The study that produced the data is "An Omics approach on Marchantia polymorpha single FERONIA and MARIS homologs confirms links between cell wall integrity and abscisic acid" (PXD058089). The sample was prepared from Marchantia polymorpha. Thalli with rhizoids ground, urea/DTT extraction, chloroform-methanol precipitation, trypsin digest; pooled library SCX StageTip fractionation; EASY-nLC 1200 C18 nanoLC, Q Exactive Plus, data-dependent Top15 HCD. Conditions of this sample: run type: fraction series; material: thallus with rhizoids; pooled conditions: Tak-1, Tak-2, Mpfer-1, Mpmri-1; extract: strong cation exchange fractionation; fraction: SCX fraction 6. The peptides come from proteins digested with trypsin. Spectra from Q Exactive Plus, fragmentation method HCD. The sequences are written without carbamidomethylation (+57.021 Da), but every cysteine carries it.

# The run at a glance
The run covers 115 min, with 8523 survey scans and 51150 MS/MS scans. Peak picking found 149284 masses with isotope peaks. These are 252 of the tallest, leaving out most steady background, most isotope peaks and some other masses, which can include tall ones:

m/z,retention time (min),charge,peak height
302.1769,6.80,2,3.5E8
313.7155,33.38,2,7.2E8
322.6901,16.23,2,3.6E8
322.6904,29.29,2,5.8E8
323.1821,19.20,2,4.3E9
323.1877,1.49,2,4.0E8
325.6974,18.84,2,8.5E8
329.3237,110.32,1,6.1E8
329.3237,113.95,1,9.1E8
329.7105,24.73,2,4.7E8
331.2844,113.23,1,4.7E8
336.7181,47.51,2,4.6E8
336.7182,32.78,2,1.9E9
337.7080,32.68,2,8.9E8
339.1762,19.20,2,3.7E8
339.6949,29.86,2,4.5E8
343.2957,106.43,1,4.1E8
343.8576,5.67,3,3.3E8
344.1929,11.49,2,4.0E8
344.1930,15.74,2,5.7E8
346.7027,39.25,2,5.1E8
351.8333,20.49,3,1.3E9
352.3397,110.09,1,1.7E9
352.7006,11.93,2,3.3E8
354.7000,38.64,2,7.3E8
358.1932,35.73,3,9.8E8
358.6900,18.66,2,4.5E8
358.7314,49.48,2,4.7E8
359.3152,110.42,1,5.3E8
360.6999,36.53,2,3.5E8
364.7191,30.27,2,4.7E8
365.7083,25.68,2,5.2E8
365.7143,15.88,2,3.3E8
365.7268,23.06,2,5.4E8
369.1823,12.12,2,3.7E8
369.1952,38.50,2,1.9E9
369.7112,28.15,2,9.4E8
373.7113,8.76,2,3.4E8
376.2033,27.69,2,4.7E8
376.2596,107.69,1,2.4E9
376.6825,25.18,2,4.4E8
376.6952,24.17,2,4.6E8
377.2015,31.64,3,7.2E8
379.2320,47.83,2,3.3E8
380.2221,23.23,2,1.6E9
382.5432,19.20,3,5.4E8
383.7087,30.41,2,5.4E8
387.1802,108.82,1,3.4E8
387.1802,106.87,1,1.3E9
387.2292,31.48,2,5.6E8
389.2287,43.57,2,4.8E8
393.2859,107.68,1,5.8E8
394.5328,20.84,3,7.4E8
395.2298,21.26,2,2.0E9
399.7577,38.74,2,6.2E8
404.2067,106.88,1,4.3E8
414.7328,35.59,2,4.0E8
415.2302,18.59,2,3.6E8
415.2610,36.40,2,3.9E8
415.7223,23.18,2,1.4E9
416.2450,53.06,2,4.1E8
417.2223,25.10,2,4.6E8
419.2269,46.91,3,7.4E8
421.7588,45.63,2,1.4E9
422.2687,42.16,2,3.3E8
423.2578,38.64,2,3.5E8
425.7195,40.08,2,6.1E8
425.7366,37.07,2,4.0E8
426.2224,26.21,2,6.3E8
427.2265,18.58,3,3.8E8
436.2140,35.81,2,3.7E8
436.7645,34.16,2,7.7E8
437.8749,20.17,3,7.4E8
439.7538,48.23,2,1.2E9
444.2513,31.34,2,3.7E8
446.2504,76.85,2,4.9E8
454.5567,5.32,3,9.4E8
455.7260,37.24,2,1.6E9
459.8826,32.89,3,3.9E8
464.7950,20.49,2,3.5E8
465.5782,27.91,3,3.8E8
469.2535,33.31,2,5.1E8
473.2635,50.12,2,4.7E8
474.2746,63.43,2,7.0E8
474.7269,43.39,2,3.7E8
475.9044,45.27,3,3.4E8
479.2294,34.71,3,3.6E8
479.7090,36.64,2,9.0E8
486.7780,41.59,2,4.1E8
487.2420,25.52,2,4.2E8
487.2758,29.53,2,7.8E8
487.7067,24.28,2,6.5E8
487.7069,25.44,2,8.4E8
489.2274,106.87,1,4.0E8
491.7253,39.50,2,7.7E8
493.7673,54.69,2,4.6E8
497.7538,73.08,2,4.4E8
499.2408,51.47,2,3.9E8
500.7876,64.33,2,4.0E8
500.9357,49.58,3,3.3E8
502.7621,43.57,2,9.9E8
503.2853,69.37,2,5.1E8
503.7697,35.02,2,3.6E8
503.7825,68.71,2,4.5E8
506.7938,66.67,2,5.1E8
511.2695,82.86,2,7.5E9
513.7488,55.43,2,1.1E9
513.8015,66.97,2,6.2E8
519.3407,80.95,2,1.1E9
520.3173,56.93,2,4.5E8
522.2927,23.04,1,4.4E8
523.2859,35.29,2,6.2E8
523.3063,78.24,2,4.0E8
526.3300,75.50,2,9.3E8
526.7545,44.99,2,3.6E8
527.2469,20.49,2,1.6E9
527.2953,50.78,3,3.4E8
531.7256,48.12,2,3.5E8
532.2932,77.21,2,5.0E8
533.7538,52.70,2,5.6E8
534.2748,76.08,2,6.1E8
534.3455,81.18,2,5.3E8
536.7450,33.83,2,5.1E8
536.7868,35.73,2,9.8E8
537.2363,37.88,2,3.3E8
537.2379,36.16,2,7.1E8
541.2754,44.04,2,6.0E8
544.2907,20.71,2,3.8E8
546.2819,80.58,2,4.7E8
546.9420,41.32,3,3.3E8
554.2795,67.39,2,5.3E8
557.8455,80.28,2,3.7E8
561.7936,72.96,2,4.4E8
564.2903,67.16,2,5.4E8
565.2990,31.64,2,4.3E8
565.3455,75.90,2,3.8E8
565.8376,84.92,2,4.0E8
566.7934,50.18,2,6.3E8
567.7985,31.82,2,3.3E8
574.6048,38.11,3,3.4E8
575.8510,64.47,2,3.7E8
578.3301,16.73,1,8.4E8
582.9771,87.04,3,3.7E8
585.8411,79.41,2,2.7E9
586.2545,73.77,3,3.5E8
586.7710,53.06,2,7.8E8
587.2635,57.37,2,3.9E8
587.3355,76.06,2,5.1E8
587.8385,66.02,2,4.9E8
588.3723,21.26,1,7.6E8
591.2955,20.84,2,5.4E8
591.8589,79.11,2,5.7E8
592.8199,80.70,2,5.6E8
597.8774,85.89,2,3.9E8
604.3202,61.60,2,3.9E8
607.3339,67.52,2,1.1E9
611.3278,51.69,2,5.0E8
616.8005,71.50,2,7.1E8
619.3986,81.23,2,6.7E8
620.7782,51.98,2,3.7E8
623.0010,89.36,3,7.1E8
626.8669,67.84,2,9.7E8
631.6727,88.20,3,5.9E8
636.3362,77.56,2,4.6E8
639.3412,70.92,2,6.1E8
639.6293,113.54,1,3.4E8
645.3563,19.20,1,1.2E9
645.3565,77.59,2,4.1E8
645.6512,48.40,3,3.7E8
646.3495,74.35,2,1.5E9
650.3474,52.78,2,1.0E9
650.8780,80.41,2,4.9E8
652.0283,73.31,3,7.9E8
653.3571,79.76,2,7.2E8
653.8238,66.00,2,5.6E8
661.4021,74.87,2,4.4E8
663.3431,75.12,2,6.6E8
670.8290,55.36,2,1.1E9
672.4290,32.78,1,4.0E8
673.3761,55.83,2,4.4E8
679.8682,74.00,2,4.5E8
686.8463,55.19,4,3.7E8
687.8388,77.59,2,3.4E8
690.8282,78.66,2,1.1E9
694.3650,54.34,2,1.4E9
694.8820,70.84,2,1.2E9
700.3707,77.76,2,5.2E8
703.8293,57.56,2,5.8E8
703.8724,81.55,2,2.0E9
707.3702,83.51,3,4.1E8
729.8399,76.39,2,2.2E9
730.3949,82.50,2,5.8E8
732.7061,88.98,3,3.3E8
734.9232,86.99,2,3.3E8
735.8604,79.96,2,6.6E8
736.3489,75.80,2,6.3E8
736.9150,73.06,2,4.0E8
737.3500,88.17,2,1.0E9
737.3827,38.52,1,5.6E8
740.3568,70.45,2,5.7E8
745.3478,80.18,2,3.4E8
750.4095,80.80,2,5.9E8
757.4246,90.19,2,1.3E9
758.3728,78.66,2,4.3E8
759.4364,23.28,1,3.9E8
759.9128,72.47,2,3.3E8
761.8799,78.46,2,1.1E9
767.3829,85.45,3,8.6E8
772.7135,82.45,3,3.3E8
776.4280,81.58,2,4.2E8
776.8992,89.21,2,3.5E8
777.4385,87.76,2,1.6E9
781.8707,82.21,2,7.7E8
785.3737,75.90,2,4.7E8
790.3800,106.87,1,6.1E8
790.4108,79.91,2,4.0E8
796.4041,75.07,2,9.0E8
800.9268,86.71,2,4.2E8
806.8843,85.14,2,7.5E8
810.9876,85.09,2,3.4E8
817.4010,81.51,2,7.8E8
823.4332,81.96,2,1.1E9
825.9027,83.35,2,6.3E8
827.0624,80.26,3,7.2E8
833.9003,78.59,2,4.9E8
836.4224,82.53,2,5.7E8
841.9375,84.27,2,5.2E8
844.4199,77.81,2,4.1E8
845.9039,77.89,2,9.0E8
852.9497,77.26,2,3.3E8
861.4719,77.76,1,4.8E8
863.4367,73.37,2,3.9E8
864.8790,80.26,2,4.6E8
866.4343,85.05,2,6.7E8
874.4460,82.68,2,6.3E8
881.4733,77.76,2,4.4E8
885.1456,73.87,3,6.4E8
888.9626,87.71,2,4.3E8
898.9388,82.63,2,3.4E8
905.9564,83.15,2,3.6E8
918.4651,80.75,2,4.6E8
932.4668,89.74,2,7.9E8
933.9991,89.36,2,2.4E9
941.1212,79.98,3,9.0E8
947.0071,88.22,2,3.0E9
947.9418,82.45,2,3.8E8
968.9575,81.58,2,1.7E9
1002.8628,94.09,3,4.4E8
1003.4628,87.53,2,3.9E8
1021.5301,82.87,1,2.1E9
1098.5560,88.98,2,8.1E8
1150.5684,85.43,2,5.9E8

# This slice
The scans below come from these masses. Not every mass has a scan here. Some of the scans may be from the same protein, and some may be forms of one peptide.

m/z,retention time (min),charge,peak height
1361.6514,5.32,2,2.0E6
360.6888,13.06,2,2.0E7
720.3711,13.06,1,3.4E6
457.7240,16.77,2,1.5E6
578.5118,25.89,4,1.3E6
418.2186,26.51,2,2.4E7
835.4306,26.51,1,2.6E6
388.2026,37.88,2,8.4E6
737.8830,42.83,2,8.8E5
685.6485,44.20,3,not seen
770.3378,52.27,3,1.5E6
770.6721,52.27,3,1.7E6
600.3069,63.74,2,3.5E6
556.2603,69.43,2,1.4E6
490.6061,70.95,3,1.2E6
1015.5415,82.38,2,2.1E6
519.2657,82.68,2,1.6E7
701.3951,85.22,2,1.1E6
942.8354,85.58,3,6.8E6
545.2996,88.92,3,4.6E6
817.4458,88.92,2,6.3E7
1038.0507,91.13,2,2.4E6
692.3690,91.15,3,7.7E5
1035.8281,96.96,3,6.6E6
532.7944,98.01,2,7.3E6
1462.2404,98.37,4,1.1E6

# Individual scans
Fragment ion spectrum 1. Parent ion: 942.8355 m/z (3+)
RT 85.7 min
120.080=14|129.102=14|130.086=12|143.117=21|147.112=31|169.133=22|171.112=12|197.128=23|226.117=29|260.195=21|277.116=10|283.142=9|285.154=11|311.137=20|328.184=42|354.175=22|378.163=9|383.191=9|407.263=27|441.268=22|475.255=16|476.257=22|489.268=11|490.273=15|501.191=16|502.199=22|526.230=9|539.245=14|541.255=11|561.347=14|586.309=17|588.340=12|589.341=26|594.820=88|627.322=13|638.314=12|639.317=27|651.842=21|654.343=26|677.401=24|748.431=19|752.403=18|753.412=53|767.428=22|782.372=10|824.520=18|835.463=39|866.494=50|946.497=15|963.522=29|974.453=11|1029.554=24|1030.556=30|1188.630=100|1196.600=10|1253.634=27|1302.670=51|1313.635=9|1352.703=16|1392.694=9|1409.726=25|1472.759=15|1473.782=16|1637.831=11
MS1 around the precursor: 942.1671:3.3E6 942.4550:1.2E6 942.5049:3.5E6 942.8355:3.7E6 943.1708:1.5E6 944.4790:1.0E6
Peptide: VPPSTSAIITNDGVGINPQQSAGNVFLK selected as M+2 (firm, 98%)
From: Ubiquitin-fold modifier 1 (MARPO_0081s0039, A0A2R6WKE2)
Peak annotations: immonium F 120.080 | y1-H2O 129.102 | y1-NH3 130.086 | internal GI-CO 143.117 | y1 147.112 | a2 169.133 | internal GI 171.112 | b2 197.128 | internal PQ 226.117 | y2 260.195 | internal GIN 285.154 | internal PQQ 354.175 | internal PPST 383.191 | y3 407.263 | y11-NH3 2+ 586.309 | y11 2+ 594.820 | y12 2+ 651.842 | y6 677.401 | y7 748.431 | b8 753.412 | y8 835.463 | b9 866.494 | y9-NH3 946.497 | y9 963.522 | y11 1188.630 | b12 1196.600 | b13 1253.634 | y12 1302.670 | b14 1352.703 | b15-NH3 1392.694 | b15 1409.726

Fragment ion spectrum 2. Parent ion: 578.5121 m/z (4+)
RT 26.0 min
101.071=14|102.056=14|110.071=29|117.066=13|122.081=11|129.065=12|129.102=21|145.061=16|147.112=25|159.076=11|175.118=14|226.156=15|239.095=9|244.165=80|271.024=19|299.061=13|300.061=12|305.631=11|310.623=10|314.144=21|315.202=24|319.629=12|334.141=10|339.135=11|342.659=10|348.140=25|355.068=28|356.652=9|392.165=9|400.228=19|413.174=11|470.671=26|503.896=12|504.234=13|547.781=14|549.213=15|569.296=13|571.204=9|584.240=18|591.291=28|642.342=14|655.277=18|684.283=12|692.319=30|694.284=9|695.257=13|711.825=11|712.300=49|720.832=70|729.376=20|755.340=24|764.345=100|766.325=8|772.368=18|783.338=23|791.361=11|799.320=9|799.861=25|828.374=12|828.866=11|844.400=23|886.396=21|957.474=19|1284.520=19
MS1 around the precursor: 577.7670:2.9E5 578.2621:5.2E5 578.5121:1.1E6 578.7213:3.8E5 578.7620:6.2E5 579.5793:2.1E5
Peptide: SSHTGNAGASGSDSHLDSPTEAPK selected as M+1 (firm, 99%)
From: Protein SCAI (AXG93_3242s1120, A0A176WGX8)
Peak annotations: internal AG-CO 101.071 | immonium E 102.056 | immonium H 110.071 | internal SG-CO 117.066 | internal AG 129.065 | y1-H2O 129.102 | internal SG 145.061 | y1 147.112 | internal TG 159.076 | y2-H2O 226.156 | y2 244.165 | internal NAGA 314.144 | y3 315.202 | b7-NH3 2+ 319.629 | b8-NH3 2+ 348.140 | b8 2+ 356.652 | b9 2+ 392.165 | b4 413.174 | y10 2+ 547.781 | b6 584.240 | y11 2+ 591.291 | y6 642.342 | b7 655.277 | y13 2+ 692.319 | b8-H2O 694.284 | y14-H2O 2+ 711.825 | b8 712.300 | y14 2+ 720.832 | y7 729.376 | y15-H2O 2+ 755.340 | y15 2+ 764.345 | b9 783.338 | y16 2+ 799.861 | y17 2+ 828.374 | y8 844.400 | y9 957.474

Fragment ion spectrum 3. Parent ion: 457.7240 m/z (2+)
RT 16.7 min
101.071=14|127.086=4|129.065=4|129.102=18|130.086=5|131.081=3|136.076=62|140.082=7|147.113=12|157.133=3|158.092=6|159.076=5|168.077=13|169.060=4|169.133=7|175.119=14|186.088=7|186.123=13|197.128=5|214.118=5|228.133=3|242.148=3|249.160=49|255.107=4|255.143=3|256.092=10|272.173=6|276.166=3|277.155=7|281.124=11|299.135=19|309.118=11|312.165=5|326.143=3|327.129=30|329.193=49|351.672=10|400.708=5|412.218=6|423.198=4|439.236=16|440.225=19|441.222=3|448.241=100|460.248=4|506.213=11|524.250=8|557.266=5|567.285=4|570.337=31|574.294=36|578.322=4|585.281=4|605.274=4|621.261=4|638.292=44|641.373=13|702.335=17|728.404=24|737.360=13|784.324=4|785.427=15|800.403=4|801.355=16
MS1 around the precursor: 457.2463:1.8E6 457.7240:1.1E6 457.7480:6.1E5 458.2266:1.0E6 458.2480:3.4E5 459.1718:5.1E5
Peptide: LYNTM[Oxidation]TR (firm, 99%)
From: cysteine--tRNA ligase (AXG93_3228s1250, A0A176WH81)
Peak annotations: immonium Y 136.076 | y1-NH3 158.092 | y1 175.119 | a2 249.160 | y2 276.166 | b2 277.155 | y3 423.198 | y4-CH4SO 460.248 | y4 524.250 | y5-CH4SO 574.294 | b5-H2O 621.261 | y5 638.292 | y6-CH4SO 737.360 | y6-NH3 784.324 | y6 801.355
Probable second peptide in the scan: QGSALQGPR (2+), giving b2 186.088 | y2 272.173 | y3 329.193 | y5 570.337 | y6 641.373 | y7 728.404 | y8 785.427

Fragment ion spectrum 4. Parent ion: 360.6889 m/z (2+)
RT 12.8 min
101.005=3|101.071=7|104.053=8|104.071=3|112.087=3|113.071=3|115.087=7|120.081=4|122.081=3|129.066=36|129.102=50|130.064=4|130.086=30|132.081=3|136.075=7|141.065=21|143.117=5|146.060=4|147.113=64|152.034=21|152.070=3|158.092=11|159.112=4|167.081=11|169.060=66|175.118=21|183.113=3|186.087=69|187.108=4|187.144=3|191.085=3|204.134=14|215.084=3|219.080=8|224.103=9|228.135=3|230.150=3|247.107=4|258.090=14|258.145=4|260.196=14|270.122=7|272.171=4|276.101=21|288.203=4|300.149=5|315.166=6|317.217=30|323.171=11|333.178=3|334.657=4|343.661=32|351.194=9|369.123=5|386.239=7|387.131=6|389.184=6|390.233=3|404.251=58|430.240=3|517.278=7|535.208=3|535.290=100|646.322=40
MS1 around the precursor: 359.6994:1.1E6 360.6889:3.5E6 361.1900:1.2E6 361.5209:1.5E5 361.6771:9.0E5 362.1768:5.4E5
Peptide: GQMSGLK (firm, 99%)
From: Thioredoxin reductase (AXG93_4773s1310, A0A176WIW9)
Peak annotations: immonium Q 101.071 | immonium M 104.053 | y1-H2O 129.102 | y1-NH3 130.086 | y1 147.113 | a2 158.092 | b2-NH3 169.060 | b2 186.087 | internal MS-CO 191.085 | internal MS 219.080 | internal MSG-H2O 258.090 | internal SGL 258.145 | y2 260.196 | internal MSG 276.101 | y3 317.217 | y6-H2O 2+ 323.171 | y4-H2O 386.239 | b4-NH3 387.131 | internal MSGL 389.184 | y4 404.251 | y5-H2O 517.278 | y5 535.290 | y6-NH3 646.322

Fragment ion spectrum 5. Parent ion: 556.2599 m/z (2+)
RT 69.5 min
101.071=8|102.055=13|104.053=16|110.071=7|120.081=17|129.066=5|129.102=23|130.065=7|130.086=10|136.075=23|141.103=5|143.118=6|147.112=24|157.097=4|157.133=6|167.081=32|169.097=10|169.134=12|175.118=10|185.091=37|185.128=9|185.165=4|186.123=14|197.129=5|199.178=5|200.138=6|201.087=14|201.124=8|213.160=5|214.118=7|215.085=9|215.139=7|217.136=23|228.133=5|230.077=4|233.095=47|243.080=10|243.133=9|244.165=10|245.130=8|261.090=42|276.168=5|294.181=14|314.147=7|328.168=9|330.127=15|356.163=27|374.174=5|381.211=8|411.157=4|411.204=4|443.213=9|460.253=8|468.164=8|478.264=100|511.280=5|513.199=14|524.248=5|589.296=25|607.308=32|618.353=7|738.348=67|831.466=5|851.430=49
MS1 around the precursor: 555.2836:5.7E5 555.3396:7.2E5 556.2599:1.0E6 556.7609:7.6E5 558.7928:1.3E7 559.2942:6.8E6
Peptide: EMIMEPSFK (firm, 99%)
From: Plant synaptotagmin (AXG93_4510s1180, A0A176WG74)
Peak annotations: a1 102.055 | immonium M 104.053 | immonium F 120.081 | y1-H2O 129.102 | y1-NH3 130.086 | y1 147.112 | internal PS-CO 157.097 | internal PS-H2O 167.081 | internal PS 185.091 | internal MI-CO 217.136 | a2 233.095 | b2-H2O 243.080 | internal MI 245.130 | b2 261.090 | y2-H2O 276.168 | y2 294.181 | b3-H2O 356.163 | b3 374.174 | y3 381.211 | y4-H2O 460.253 | y4 478.264 | y5-H2O 589.296 | y5 607.308 | y6 738.348 | y7 851.430

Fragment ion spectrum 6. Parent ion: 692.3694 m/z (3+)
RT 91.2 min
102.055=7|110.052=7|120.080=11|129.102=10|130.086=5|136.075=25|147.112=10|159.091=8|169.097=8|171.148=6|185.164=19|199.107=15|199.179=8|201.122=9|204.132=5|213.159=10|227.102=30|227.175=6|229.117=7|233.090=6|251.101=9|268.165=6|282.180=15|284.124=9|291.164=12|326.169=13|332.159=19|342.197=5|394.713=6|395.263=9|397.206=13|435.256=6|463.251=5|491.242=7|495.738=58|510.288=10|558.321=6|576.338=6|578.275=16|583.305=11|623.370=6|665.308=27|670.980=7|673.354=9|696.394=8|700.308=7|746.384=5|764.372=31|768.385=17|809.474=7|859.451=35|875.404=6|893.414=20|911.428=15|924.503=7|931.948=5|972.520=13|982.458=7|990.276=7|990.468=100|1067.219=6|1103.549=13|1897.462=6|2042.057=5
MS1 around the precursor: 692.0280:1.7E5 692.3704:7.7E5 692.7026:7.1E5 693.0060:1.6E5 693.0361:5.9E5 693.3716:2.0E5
Peptide: YSVLLDPAILPEVSSAESGK (firm, 99%)
From: Protein SCAI (AXG93_3242s1120, A0A176WGX8)
Peak annotations: immonium E 102.055 | y1-H2O 129.102 | y1-NH3 130.086 | immonium Y 136.075 | y1 147.112 | internal PA 169.097 | internal VL-CO 185.164 | internal PE-CO 199.107 | internal LL-CO 199.179 | internal LD-CO 201.122 | y2 204.132 | internal VL 213.159 | internal PE 227.102 | internal LL 227.175 | internal LD 229.117 | b2-H2O 233.090 | b2 251.101 | internal PAI 282.180 | internal DPA 284.124 | y3 291.164 | internal LDP 326.169 | b3-H2O 332.159 | internal PAIL 395.263 | internal LDPA 397.206 | a4 435.256 | b4 463.251 | y5 491.242 | y10 2+ 495.738 | b5-H2O 558.321 | b5 576.338 | y6 578.275 | y7 665.308 | b6-H2O 673.354 | y8 764.372 | b8 859.451 | y9-H2O 875.404 | y9 893.414 | y10 990.468 | y11 1103.549

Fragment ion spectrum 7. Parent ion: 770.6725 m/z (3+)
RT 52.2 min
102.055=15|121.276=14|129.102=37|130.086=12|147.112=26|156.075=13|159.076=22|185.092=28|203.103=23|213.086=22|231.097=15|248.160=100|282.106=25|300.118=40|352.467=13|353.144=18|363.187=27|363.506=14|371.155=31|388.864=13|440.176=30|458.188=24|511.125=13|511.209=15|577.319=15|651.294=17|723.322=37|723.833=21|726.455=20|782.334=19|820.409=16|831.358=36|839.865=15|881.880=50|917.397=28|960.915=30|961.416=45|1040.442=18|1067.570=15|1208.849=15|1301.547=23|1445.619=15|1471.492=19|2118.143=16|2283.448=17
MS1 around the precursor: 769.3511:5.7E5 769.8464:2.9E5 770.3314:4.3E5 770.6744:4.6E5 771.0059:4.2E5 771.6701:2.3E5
Peptide: ETSASATSESGPSCHGWTIDTK selected as M+1 (firm, 99%)
From: Uncharacterized protein (AXG93_4620s1210, A0A176VX21)
Peak annotations: a1 102.055 | y1-H2O 129.102 | y1-NH3 130.086 | y1 147.112 | internal SA 159.076 | internal PS 185.092 | a2 203.103 | b2-H2O 213.086 | b2 231.097 | y2 248.160 | b3-H2O 300.118 | y3 363.187 | b4-H2O 371.155 | b5-H2O 458.188 | y5 577.319 | y11 2+ 651.294 | y13 2+ 723.322 | y7 820.409 | y15 2+ 831.358 | y16 2+ 881.880 | y17 2+ 917.397 | y18 2+ 960.915 | y18 2+ 13C 961.416 | y13 1445.619

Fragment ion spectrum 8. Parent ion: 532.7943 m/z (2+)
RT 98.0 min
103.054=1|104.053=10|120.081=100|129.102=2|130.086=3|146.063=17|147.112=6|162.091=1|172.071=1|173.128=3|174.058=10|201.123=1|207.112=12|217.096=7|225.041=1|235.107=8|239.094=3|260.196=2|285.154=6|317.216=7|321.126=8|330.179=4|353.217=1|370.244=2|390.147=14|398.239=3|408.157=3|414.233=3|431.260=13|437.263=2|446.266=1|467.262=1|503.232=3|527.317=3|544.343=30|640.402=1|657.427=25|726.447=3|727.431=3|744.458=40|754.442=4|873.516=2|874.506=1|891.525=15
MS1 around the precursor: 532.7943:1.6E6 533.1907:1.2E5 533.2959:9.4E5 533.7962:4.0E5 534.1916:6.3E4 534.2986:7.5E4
Peptide: [Acetyl]-MFSIINGLK (firm, 99%)
From: NAD(P)H-quinone oxidoreductase subunit I, chloroplastic (ndhI, P06253)
Peak annotations: immonium M 104.053 | immonium F 120.081 | y1-H2O 129.102 | y1-NH3 130.086 | a1 146.063 | y1 147.112 | internal NG 172.071 | internal SI-CO 173.128 | b1 174.058 | internal SI 201.123 | internal FS-CO 207.112 | internal FS-H2O 217.096 | internal FS 235.107 | y2 260.196 | internal ING 285.154 | y3 317.216 | b2 321.126 | b3-H2O 390.147 | internal IING 398.239 | b3 408.157 | y4-NH3 414.233 | y4 431.260 | y8-H2O 2+ 437.263 | y8 2+ 446.266 | b4-H2O 503.232 | y5-NH3 527.317 | y5 544.343 | y6-NH3 640.402 | y6 657.427 | y7-H2O 726.447 | y7-NH3 727.431 | y7 744.458 | y8-H2O 873.516 | y8-NH3 874.506 | y8 891.525

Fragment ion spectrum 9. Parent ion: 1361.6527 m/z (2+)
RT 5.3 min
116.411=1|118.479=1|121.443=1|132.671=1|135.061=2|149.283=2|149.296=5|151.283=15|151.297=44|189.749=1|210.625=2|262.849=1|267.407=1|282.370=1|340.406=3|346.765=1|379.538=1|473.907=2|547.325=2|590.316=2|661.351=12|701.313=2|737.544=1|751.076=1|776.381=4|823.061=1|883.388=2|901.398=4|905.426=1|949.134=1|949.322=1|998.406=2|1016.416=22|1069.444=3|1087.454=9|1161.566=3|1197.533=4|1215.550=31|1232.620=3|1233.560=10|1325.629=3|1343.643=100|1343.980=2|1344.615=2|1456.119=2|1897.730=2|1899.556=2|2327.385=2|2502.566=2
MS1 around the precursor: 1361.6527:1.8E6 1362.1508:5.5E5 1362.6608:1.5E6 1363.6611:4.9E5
Peptide: unknown

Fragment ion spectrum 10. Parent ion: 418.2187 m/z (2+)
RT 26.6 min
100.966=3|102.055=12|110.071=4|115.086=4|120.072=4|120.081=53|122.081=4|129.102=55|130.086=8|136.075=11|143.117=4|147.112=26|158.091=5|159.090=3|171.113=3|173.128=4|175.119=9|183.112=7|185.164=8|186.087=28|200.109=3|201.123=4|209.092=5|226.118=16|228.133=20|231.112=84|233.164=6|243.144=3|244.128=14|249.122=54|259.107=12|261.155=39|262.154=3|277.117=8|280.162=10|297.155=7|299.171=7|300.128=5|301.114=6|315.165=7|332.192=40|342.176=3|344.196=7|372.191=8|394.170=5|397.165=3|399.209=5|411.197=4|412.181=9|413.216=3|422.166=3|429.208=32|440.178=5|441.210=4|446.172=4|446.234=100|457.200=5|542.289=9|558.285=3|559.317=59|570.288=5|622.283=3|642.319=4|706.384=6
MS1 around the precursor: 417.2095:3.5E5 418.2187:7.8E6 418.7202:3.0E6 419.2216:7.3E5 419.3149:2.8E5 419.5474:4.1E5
Peptide: EFINANK (firm, 99%)
From: Thioredoxin reductase (AXG93_4773s1310, A0A176WIW9)
Peak annotations: a1 102.055 | immonium F 120.081 | y1-H2O 129.102 | y1-NH3 130.086 | y1 147.112 | internal NA-CO 158.091 | internal NA 186.087 | internal IN 228.133 | y2-H2O 243.144 | y2-NH3 244.128 | a2 249.122 | b2-H2O 259.107 | y2 261.155 | b2 277.117 | y5 2+ 280.162 | internal INA 299.171 | internal NAN 300.128 | y3-NH3 315.165 | y3 332.192 | b3-H2O 372.191 | internal INAN 413.216 | y4-NH3 429.208 | y4 446.234 | y5-NH3 542.289 | y5 559.317 | y6 706.384

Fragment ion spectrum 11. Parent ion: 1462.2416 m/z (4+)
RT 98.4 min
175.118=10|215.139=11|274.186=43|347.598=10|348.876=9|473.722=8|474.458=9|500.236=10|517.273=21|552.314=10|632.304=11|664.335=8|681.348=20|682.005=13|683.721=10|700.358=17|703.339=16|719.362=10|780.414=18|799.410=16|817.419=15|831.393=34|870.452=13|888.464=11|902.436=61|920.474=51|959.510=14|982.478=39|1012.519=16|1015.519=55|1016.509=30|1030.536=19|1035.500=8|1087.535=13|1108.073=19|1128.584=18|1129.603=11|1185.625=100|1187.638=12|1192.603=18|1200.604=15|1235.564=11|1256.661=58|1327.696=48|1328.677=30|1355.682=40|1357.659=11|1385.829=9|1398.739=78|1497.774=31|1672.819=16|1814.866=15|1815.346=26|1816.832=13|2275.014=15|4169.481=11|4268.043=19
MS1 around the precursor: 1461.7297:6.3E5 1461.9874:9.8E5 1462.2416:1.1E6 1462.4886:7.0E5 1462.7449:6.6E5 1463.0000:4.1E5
Peptide: not identified

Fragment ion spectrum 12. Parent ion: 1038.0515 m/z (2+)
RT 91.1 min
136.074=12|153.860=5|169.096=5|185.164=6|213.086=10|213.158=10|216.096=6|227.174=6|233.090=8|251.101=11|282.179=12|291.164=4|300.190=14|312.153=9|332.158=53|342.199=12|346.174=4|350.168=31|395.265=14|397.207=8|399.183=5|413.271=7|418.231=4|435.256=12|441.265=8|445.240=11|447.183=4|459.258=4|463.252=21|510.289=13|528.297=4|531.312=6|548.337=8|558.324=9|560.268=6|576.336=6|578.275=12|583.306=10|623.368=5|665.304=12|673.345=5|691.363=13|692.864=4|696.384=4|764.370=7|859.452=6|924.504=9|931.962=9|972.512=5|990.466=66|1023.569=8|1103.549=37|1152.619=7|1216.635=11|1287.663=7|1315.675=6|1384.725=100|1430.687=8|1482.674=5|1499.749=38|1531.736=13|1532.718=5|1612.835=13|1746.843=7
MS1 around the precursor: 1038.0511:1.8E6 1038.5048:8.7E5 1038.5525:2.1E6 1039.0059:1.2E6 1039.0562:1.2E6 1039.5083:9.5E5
Same neutral mass as scan 6, at another charge and at about the same time. Shared peaks include scan 6's b5, b8, y3, y6, y7, y8, y10 and y11.
Peptide: YSVLLDPAILPEVSSAESGK (firm, 99%)
From: Protein SCAI (AXG93_3242s1120, A0A176WGX8)
Peak annotations: immonium Y 136.074 | internal PA 169.096 | internal VL-CO 185.164 | internal DP 213.086 | internal VL 213.158 | internal LL 227.174 | b2-H2O 233.090 | b2 251.101 | internal PAI 282.179 | y3 291.164 | internal SVL 300.190 | b3-H2O 332.158 | internal LLD 342.199 | b3 350.168 | internal PAIL 395.265 | internal LDPA 397.207 | internal SVLL 413.271 | a4 435.256 | internal VLLD 441.265 | b4-H2O 445.240 | b4 463.252 | a5 548.337 | b5-H2O 558.324 | y6-H2O 560.268 | b5 576.336 | y6 578.275 | y7 665.304 | b6-H2O 673.345 | b6 691.363 | y14 2+ 692.864 | y8 764.370 | b8 859.452 | y10 990.466 | y11 1103.549 | y12 1216.635 | y13 1287.663 | y14 1384.725 | y15 1499.749 | y16 1612.835

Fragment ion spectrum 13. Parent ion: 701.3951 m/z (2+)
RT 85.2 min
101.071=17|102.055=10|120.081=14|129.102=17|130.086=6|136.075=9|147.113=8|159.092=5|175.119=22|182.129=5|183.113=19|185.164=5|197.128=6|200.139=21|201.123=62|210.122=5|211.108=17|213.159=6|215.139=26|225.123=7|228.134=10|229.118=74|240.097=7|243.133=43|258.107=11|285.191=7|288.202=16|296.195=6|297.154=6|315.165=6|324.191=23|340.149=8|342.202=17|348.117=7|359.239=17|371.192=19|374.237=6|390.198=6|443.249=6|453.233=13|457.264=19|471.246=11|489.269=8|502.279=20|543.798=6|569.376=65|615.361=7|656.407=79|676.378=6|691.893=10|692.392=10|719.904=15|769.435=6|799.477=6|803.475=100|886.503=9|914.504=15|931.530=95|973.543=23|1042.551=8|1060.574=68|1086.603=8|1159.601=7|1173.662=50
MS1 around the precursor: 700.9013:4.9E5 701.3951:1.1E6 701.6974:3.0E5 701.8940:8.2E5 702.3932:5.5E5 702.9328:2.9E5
Peptide: EVLEQFSPLALR (good, 90%)
From: cysteine--tRNA ligase (AXG93_3228s1250, A0A176WH81)
Peak annotations: immonium Q 101.071 | a1 102.055 | immonium F 120.081 | y1 175.119 | internal VL-CO 185.164 | a2 201.123 | b2-H2O 211.108 | internal VL 213.159 | internal LE-CO 215.139 | internal LE-H2O 225.123 | b2 229.118 | internal EQ-H2O 240.097 | internal LE 243.133 | internal EQ 258.107 | y2 288.202 | b3-H2O 324.191 | b3 342.202 | y3 359.239 | internal LEQ 371.192 | a4 443.249 | b4-H2O 453.233 | y8-H2O 2+ 457.264 | b4 471.246 | y5 569.376 | y6 656.407 | y7 803.475 | y8-NH3 914.504 | y8 931.530 | y9 1060.574 | y10 1173.662

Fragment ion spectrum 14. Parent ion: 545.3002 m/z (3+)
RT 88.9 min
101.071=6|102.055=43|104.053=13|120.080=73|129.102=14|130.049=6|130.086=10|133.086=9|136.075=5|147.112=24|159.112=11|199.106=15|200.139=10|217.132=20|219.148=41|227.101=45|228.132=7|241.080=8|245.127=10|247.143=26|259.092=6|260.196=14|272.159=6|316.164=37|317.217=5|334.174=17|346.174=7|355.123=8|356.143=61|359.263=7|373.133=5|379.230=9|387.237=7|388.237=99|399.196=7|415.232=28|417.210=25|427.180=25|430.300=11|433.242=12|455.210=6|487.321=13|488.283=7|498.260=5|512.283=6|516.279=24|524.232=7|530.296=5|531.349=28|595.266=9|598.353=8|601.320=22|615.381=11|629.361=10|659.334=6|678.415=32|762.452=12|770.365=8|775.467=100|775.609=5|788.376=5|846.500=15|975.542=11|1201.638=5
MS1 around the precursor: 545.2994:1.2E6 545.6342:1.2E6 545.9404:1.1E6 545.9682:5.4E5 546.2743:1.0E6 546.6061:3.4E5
Peptide: VFSVPEEAPFTAVLK (firm, 99%)
From: Ubiquitin-fold modifier 1 (MARPO_0081s0039, A0A2R6WKE2)
Peak annotations: immonium E 102.055 | immonium F 120.080 | y1-H2O 129.102 | y1-NH3 130.086 | y1 147.112 | internal PE-CO 199.106 | internal PF-CO 217.132 | a2 219.148 | internal PE 227.101 | internal EE-H2O 241.080 | internal PF 245.127 | b2 247.143 | internal EE 259.092 | y2 260.196 | internal TAV 272.159 | b3-H2O 316.164 | b3 334.174 | internal PFT 346.174 | internal PEE 356.143 | y3 359.263 | y7-H2O 2+ 379.230 | y7 2+ 388.237 | b4-H2O 415.232 | internal APFT 417.210 | internal PEEA 427.180 | y4 430.300 | b4 433.242 | internal VPEE 455.210 | b5-H2O 512.283 | internal PFTAV 516.279 | internal PEEAP 524.232 | b5 530.296 | y5 531.349 | y11 2+ 601.320 | internal PFTAVL 629.361 | b6 659.334 | y6 678.415 | b7-H2O 770.365 | y7 775.467 | b7 788.376 | y8 846.500 | y9 975.542 | y11 1201.638

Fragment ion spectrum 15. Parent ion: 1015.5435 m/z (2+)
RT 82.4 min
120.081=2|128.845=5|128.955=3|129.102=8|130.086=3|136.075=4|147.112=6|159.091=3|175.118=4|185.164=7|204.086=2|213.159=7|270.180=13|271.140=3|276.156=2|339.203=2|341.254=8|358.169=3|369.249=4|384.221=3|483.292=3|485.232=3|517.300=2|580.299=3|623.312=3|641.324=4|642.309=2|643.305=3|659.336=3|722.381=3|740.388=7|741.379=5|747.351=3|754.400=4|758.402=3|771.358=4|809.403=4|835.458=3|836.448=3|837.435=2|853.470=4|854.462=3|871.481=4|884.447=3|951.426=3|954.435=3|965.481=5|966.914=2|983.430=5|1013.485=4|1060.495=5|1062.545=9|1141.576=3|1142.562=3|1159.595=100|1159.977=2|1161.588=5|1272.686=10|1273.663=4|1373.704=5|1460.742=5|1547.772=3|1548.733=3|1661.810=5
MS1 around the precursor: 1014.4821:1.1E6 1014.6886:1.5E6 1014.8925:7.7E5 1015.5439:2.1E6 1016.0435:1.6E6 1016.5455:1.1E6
Peptide: VIGVNSSTLPPGVYEQLEK (firm, 99%)
From: Protein SCAI (AXG93_3242s1120, A0A176WGX8)
Peak annotations: y1-H2O 129.102 | y1-NH3 130.086 | immonium Y 136.075 | y1 147.112 | a2 185.164 | b2 213.159 | b3 270.180 | internal GVN 271.140 | y2 276.156 | a4 341.254 | internal GVNS 358.169 | b4 369.249 | internal IGVN 384.221 | b5 483.292 | y4 517.300 | y10 2+ 580.299 | internal PPGVYE 643.305 | y13-NH3 2+ 722.381 | b8-H2O 740.388 | b8-NH3 741.379 | b8 758.402 | y6 809.403 | b9-H2O 853.470 | b9-NH3 854.462 | b9 871.481 | y8 965.481 | y9 1062.545 | y10-H2O 1141.576 | y10-NH3 1142.562 | y10 1159.595 | y11 1272.686 | y12 1373.704 | y13 1460.742 | y14 1547.772 | y15 1661.810

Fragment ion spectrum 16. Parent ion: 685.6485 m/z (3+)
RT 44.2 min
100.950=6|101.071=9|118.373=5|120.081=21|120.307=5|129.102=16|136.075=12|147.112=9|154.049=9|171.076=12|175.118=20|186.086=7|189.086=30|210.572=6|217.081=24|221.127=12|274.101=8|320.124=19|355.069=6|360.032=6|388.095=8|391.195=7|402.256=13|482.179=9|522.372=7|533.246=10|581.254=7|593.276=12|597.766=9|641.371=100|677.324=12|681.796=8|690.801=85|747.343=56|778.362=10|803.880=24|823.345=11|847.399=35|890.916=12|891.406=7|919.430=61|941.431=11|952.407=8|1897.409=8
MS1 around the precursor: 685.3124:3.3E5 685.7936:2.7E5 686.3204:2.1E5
Peptide: SEGSSLLGEESSSSAEDARR selected as M+1 (firm, 99%)
From: Uncharacterized protein (AXG93_4620s1210, A0A176VX21)
Peak annotations: y1 175.118 | a2 189.086 | b2 217.081 | b3 274.101 | y3 402.256 | y10 2+ 533.246 | y11 2+ 597.766 | y13-H2O 2+ 681.796 | y13 2+ 690.801 | y14 2+ 747.343 | y15 2+ 803.880 | y16 2+ 847.399 | y17 2+ 890.916 | y18 2+ 919.430

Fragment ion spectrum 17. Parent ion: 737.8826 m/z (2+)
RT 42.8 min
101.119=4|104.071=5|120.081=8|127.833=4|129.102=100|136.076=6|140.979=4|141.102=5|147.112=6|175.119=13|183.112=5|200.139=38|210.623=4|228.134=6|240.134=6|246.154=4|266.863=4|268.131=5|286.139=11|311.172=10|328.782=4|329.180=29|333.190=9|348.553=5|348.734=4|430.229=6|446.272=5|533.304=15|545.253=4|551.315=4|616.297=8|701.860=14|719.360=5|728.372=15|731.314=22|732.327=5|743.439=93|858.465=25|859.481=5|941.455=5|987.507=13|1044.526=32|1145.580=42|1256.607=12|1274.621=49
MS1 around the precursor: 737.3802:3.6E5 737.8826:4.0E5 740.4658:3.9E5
Peptide: AKETGEDPISLSAR selected as M+1 (firm, 99%)
From: cysteine--tRNA ligase (AXG93_3228s1250, A0A176WH81)
Peak annotations: y1 175.119 | b2-NH3 183.112 | b2 200.139 | y2 246.154 | b3-H2O 311.172 | b3 329.180 | y3 333.190 | b4 430.229 | y4 446.272 | y5 533.304 | b6 616.297 | y13 2+ 701.860 | prec-H2O 2+ 728.372 | b7 731.314 | y7 743.439 | y8 858.465 | b9 941.455 | y9 987.507 | y10 1044.526 | y11 1145.580 | y12-H2O 1256.607 | y12 1274.621

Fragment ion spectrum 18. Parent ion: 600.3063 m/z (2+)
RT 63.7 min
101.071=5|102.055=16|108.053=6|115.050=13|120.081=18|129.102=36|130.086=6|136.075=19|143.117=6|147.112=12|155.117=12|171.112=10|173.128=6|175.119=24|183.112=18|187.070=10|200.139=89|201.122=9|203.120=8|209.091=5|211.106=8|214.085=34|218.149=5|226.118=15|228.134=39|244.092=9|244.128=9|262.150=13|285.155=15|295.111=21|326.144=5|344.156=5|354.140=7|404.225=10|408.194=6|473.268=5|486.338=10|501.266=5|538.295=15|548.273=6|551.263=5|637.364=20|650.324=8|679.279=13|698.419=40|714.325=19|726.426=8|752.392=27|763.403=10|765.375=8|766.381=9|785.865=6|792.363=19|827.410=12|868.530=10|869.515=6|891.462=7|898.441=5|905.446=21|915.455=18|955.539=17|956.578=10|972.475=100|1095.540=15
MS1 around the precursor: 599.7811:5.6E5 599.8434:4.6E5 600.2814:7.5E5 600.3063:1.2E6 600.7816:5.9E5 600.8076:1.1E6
Peptide: NLGYDVTYVR (firm, 99%)
From: cysteine--tRNA ligase (AXG93_3228s1250, A0A176WH81)
Peak annotations: immonium Y 136.075 | y1 175.119 | a2 200.139 | b2-NH3 211.106 | b2 228.134 | b3 285.155 | y4 538.295 | y5 637.364 | y6 752.392 | y7 915.455 | y8 972.475
Probable second peptide in the scan: GGEGAIYM[Oxidation]WAK (2+), giving b2 115.050 | y1 147.112 | y2 218.149 | b3 244.092 | y3 404.225 | y4 551.263 | y5 714.325 | y6 827.410 | y7 898.441

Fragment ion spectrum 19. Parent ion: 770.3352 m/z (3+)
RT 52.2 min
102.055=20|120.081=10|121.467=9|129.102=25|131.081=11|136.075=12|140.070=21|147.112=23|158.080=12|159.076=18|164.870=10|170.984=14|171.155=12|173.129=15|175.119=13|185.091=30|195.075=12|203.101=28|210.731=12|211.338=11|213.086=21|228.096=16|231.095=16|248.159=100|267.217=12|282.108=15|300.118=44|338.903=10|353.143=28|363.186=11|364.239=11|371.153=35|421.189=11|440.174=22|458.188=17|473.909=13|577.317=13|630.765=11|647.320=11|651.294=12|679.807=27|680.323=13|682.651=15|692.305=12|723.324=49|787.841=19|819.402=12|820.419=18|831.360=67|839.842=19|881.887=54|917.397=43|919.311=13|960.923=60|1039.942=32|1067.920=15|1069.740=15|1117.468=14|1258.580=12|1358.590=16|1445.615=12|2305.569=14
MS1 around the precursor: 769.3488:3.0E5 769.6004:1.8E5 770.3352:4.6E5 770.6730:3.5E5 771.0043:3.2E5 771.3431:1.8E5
Peptide: ETSASATSESGPSCHGWTIDTK (firm, 99%)
From: Uncharacterized protein (AXG93_4620s1210, A0A176VX21)
Peak annotations: a1 102.055 | y1-H2O 129.102 | internal SA-CO 131.081 | y1 147.112 | internal SA 159.076 | internal PS 185.091 | a2 203.101 | b2-H2O 213.086 | b2 231.095 | y2 248.159 | b3-H2O 300.118 | y3 363.186 | b4-H2O 371.153 | b5-H2O 458.188 | y5 577.317 | y11 2+ 651.294 | y12 2+ 679.807 | y13 2+ 723.324 | y14 2+ 787.841 | y7 820.419 | y15 2+ 831.360 | y16 2+ 881.887 | y17 2+ 917.397 | y18 2+ 960.923 | y20 2+ 1039.942 | y12 1358.590 | y13 1445.615

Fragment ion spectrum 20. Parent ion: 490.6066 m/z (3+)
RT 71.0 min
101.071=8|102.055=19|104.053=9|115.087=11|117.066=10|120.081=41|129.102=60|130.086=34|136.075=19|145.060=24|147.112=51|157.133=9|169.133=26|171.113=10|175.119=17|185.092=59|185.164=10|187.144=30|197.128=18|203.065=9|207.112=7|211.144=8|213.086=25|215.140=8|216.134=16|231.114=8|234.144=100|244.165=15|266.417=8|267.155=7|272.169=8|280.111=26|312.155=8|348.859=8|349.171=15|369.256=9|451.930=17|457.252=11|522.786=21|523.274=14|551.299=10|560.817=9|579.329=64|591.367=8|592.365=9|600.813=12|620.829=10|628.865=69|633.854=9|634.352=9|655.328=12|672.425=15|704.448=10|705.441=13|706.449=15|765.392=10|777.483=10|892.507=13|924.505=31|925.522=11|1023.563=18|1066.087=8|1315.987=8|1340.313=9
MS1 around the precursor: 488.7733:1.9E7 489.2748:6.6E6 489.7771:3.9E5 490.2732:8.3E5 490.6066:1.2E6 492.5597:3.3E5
Peptide: DPVIRPLSELDSK selected as M+1 (firm, 99%)
From: Plant synaptotagmin (AXG93_4510s1180, A0A176WG74)
Peak annotations: immonium E 102.055 | y1-H2O 129.102 | y1-NH3 130.086 | y1 147.112 | a2 185.092 | b2 213.086 | y2-H2O 216.134 | y2 234.144 | b3 312.155 | y3 349.171 | y12 3+ 451.930 | y9 2+ 522.786 | b10 2+ 560.817 | y10 2+ 579.329 | y11 2+ 628.865 | internal PLSELD 655.328

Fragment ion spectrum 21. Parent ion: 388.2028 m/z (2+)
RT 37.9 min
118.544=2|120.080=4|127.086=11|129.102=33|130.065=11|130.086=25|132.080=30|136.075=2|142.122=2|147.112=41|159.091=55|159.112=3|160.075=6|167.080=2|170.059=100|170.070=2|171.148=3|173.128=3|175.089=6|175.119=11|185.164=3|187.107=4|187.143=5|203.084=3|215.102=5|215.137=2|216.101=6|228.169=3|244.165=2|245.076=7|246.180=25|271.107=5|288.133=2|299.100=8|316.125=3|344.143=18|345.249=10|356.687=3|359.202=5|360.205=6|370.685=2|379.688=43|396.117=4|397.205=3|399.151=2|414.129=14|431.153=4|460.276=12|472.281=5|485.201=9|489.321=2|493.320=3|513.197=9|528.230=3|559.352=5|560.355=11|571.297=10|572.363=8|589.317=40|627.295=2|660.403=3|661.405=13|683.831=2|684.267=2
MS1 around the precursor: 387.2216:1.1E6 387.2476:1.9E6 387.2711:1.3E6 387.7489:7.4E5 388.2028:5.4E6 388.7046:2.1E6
Peptide: none found

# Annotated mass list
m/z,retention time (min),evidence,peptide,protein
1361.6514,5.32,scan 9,unknown,-
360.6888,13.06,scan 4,GQMSGLK,Thioredoxin reductase (A0A176WIW9)
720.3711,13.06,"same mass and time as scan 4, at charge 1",GQMSGLK,Thioredoxin reductase (A0A176WIW9)
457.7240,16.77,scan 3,LYNTM[Oxidation]TR,cysteine--tRNA ligase (A0A176WH81)
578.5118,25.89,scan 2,SSHTGNAGASGSDSHLDSPTEAPK selected as M+1,Protein SCAI (A0A176WGX8)
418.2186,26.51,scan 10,EFINANK,Thioredoxin reductase (A0A176WIW9)
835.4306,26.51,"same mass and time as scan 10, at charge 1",EFINANK,Thioredoxin reductase (A0A176WIW9)
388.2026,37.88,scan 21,unknown,-
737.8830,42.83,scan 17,AKETGEDPISLSAR selected as M+1,cysteine--tRNA ligase (A0A176WH81)
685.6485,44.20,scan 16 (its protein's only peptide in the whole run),SEGSSLLGEESSSSAEDARR selected as M+1,Uncharacterized protein (A0A176VX21) (rests on one peptide)
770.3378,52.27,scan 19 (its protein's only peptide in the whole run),ETSASATSESGPSCHGWTIDTK,Uncharacterized protein (A0A176VX21) (rests on one peptide)
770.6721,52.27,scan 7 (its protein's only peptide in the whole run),ETSASATSESGPSCHGWTIDTK selected as M+1,Uncharacterized protein (A0A176VX21) (rests on one peptide)
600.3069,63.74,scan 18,NLGYDVTYVR,cysteine--tRNA ligase (A0A176WH81)
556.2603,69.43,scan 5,EMIMEPSFK,Plant synaptotagmin (A0A176WG74)
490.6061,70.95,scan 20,DPVIRPLSELDSK selected as M+1,Plant synaptotagmin (A0A176WG74)
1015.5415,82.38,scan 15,VIGVNSSTLPPGVYEQLEK,Protein SCAI (A0A176WGX8)
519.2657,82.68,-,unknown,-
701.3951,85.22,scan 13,EVLEQFSPLALR,cysteine--tRNA ligase (A0A176WH81)
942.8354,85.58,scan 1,VPPSTSAIITNDGVGINPQQSAGNVFLK selected as M+2,Ubiquitin-fold modifier 1 (A0A2R6WKE2)
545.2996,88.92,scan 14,VFSVPEEAPFTAVLK,Ubiquitin-fold modifier 1 (A0A2R6WKE2)
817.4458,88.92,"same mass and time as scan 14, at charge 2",VFSVPEEAPFTAVLK,Ubiquitin-fold modifier 1 (A0A2R6WKE2)
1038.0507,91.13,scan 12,YSVLLDPAILPEVSSAESGK,Protein SCAI (A0A176WGX8)
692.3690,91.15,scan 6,YSVLLDPAILPEVSSAESGK,Protein SCAI (A0A176WGX8)
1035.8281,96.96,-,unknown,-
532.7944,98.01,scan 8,[Acetyl]-MFSIINGLK,ndhI
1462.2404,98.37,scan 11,unknown,-

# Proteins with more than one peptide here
- Scans 1 and 14: 2 peptides of Ubiquitin-fold modifier 1 (MARPO_0081s0039, A0A2R6WKE2). These scans cover residues 22-36 and 44-71 of its 88 residues.
- Scans 2, 6, 12 and 15: 3 peptides of Protein SCAI (AXG93_3242s1120, A0A176WGX8). These scans cover residues 200-219, 340-363 and 498-516 of its 669 residues.
- Scans 3, 13, 17 and 18: 4 peptides of cysteine--tRNA ligase (AXG93_3228s1250, A0A176WH81). These scans cover residues 108-114, 160-169, 182-195 and 383-394 of its 616 residues.
- Scans 4 and 10: 2 peptides of Thioredoxin reductase (AXG93_4773s1310, A0A176WIW9). These scans cover residues 348-354 and 574-580 of its 580 residues.
- Scans 5 and 20: 2 peptides of Plant synaptotagmin (AXG93_4510s1180, A0A176WG74). These scans cover residues 38-50 and 139-147 of its 553 residues.
- Scans 7, 16 and 19: 2 peptides of Uncharacterized protein (AXG93_4620s1210, A0A176VX21). These scans cover residues 54-75 and 183-202 of its 449 residues.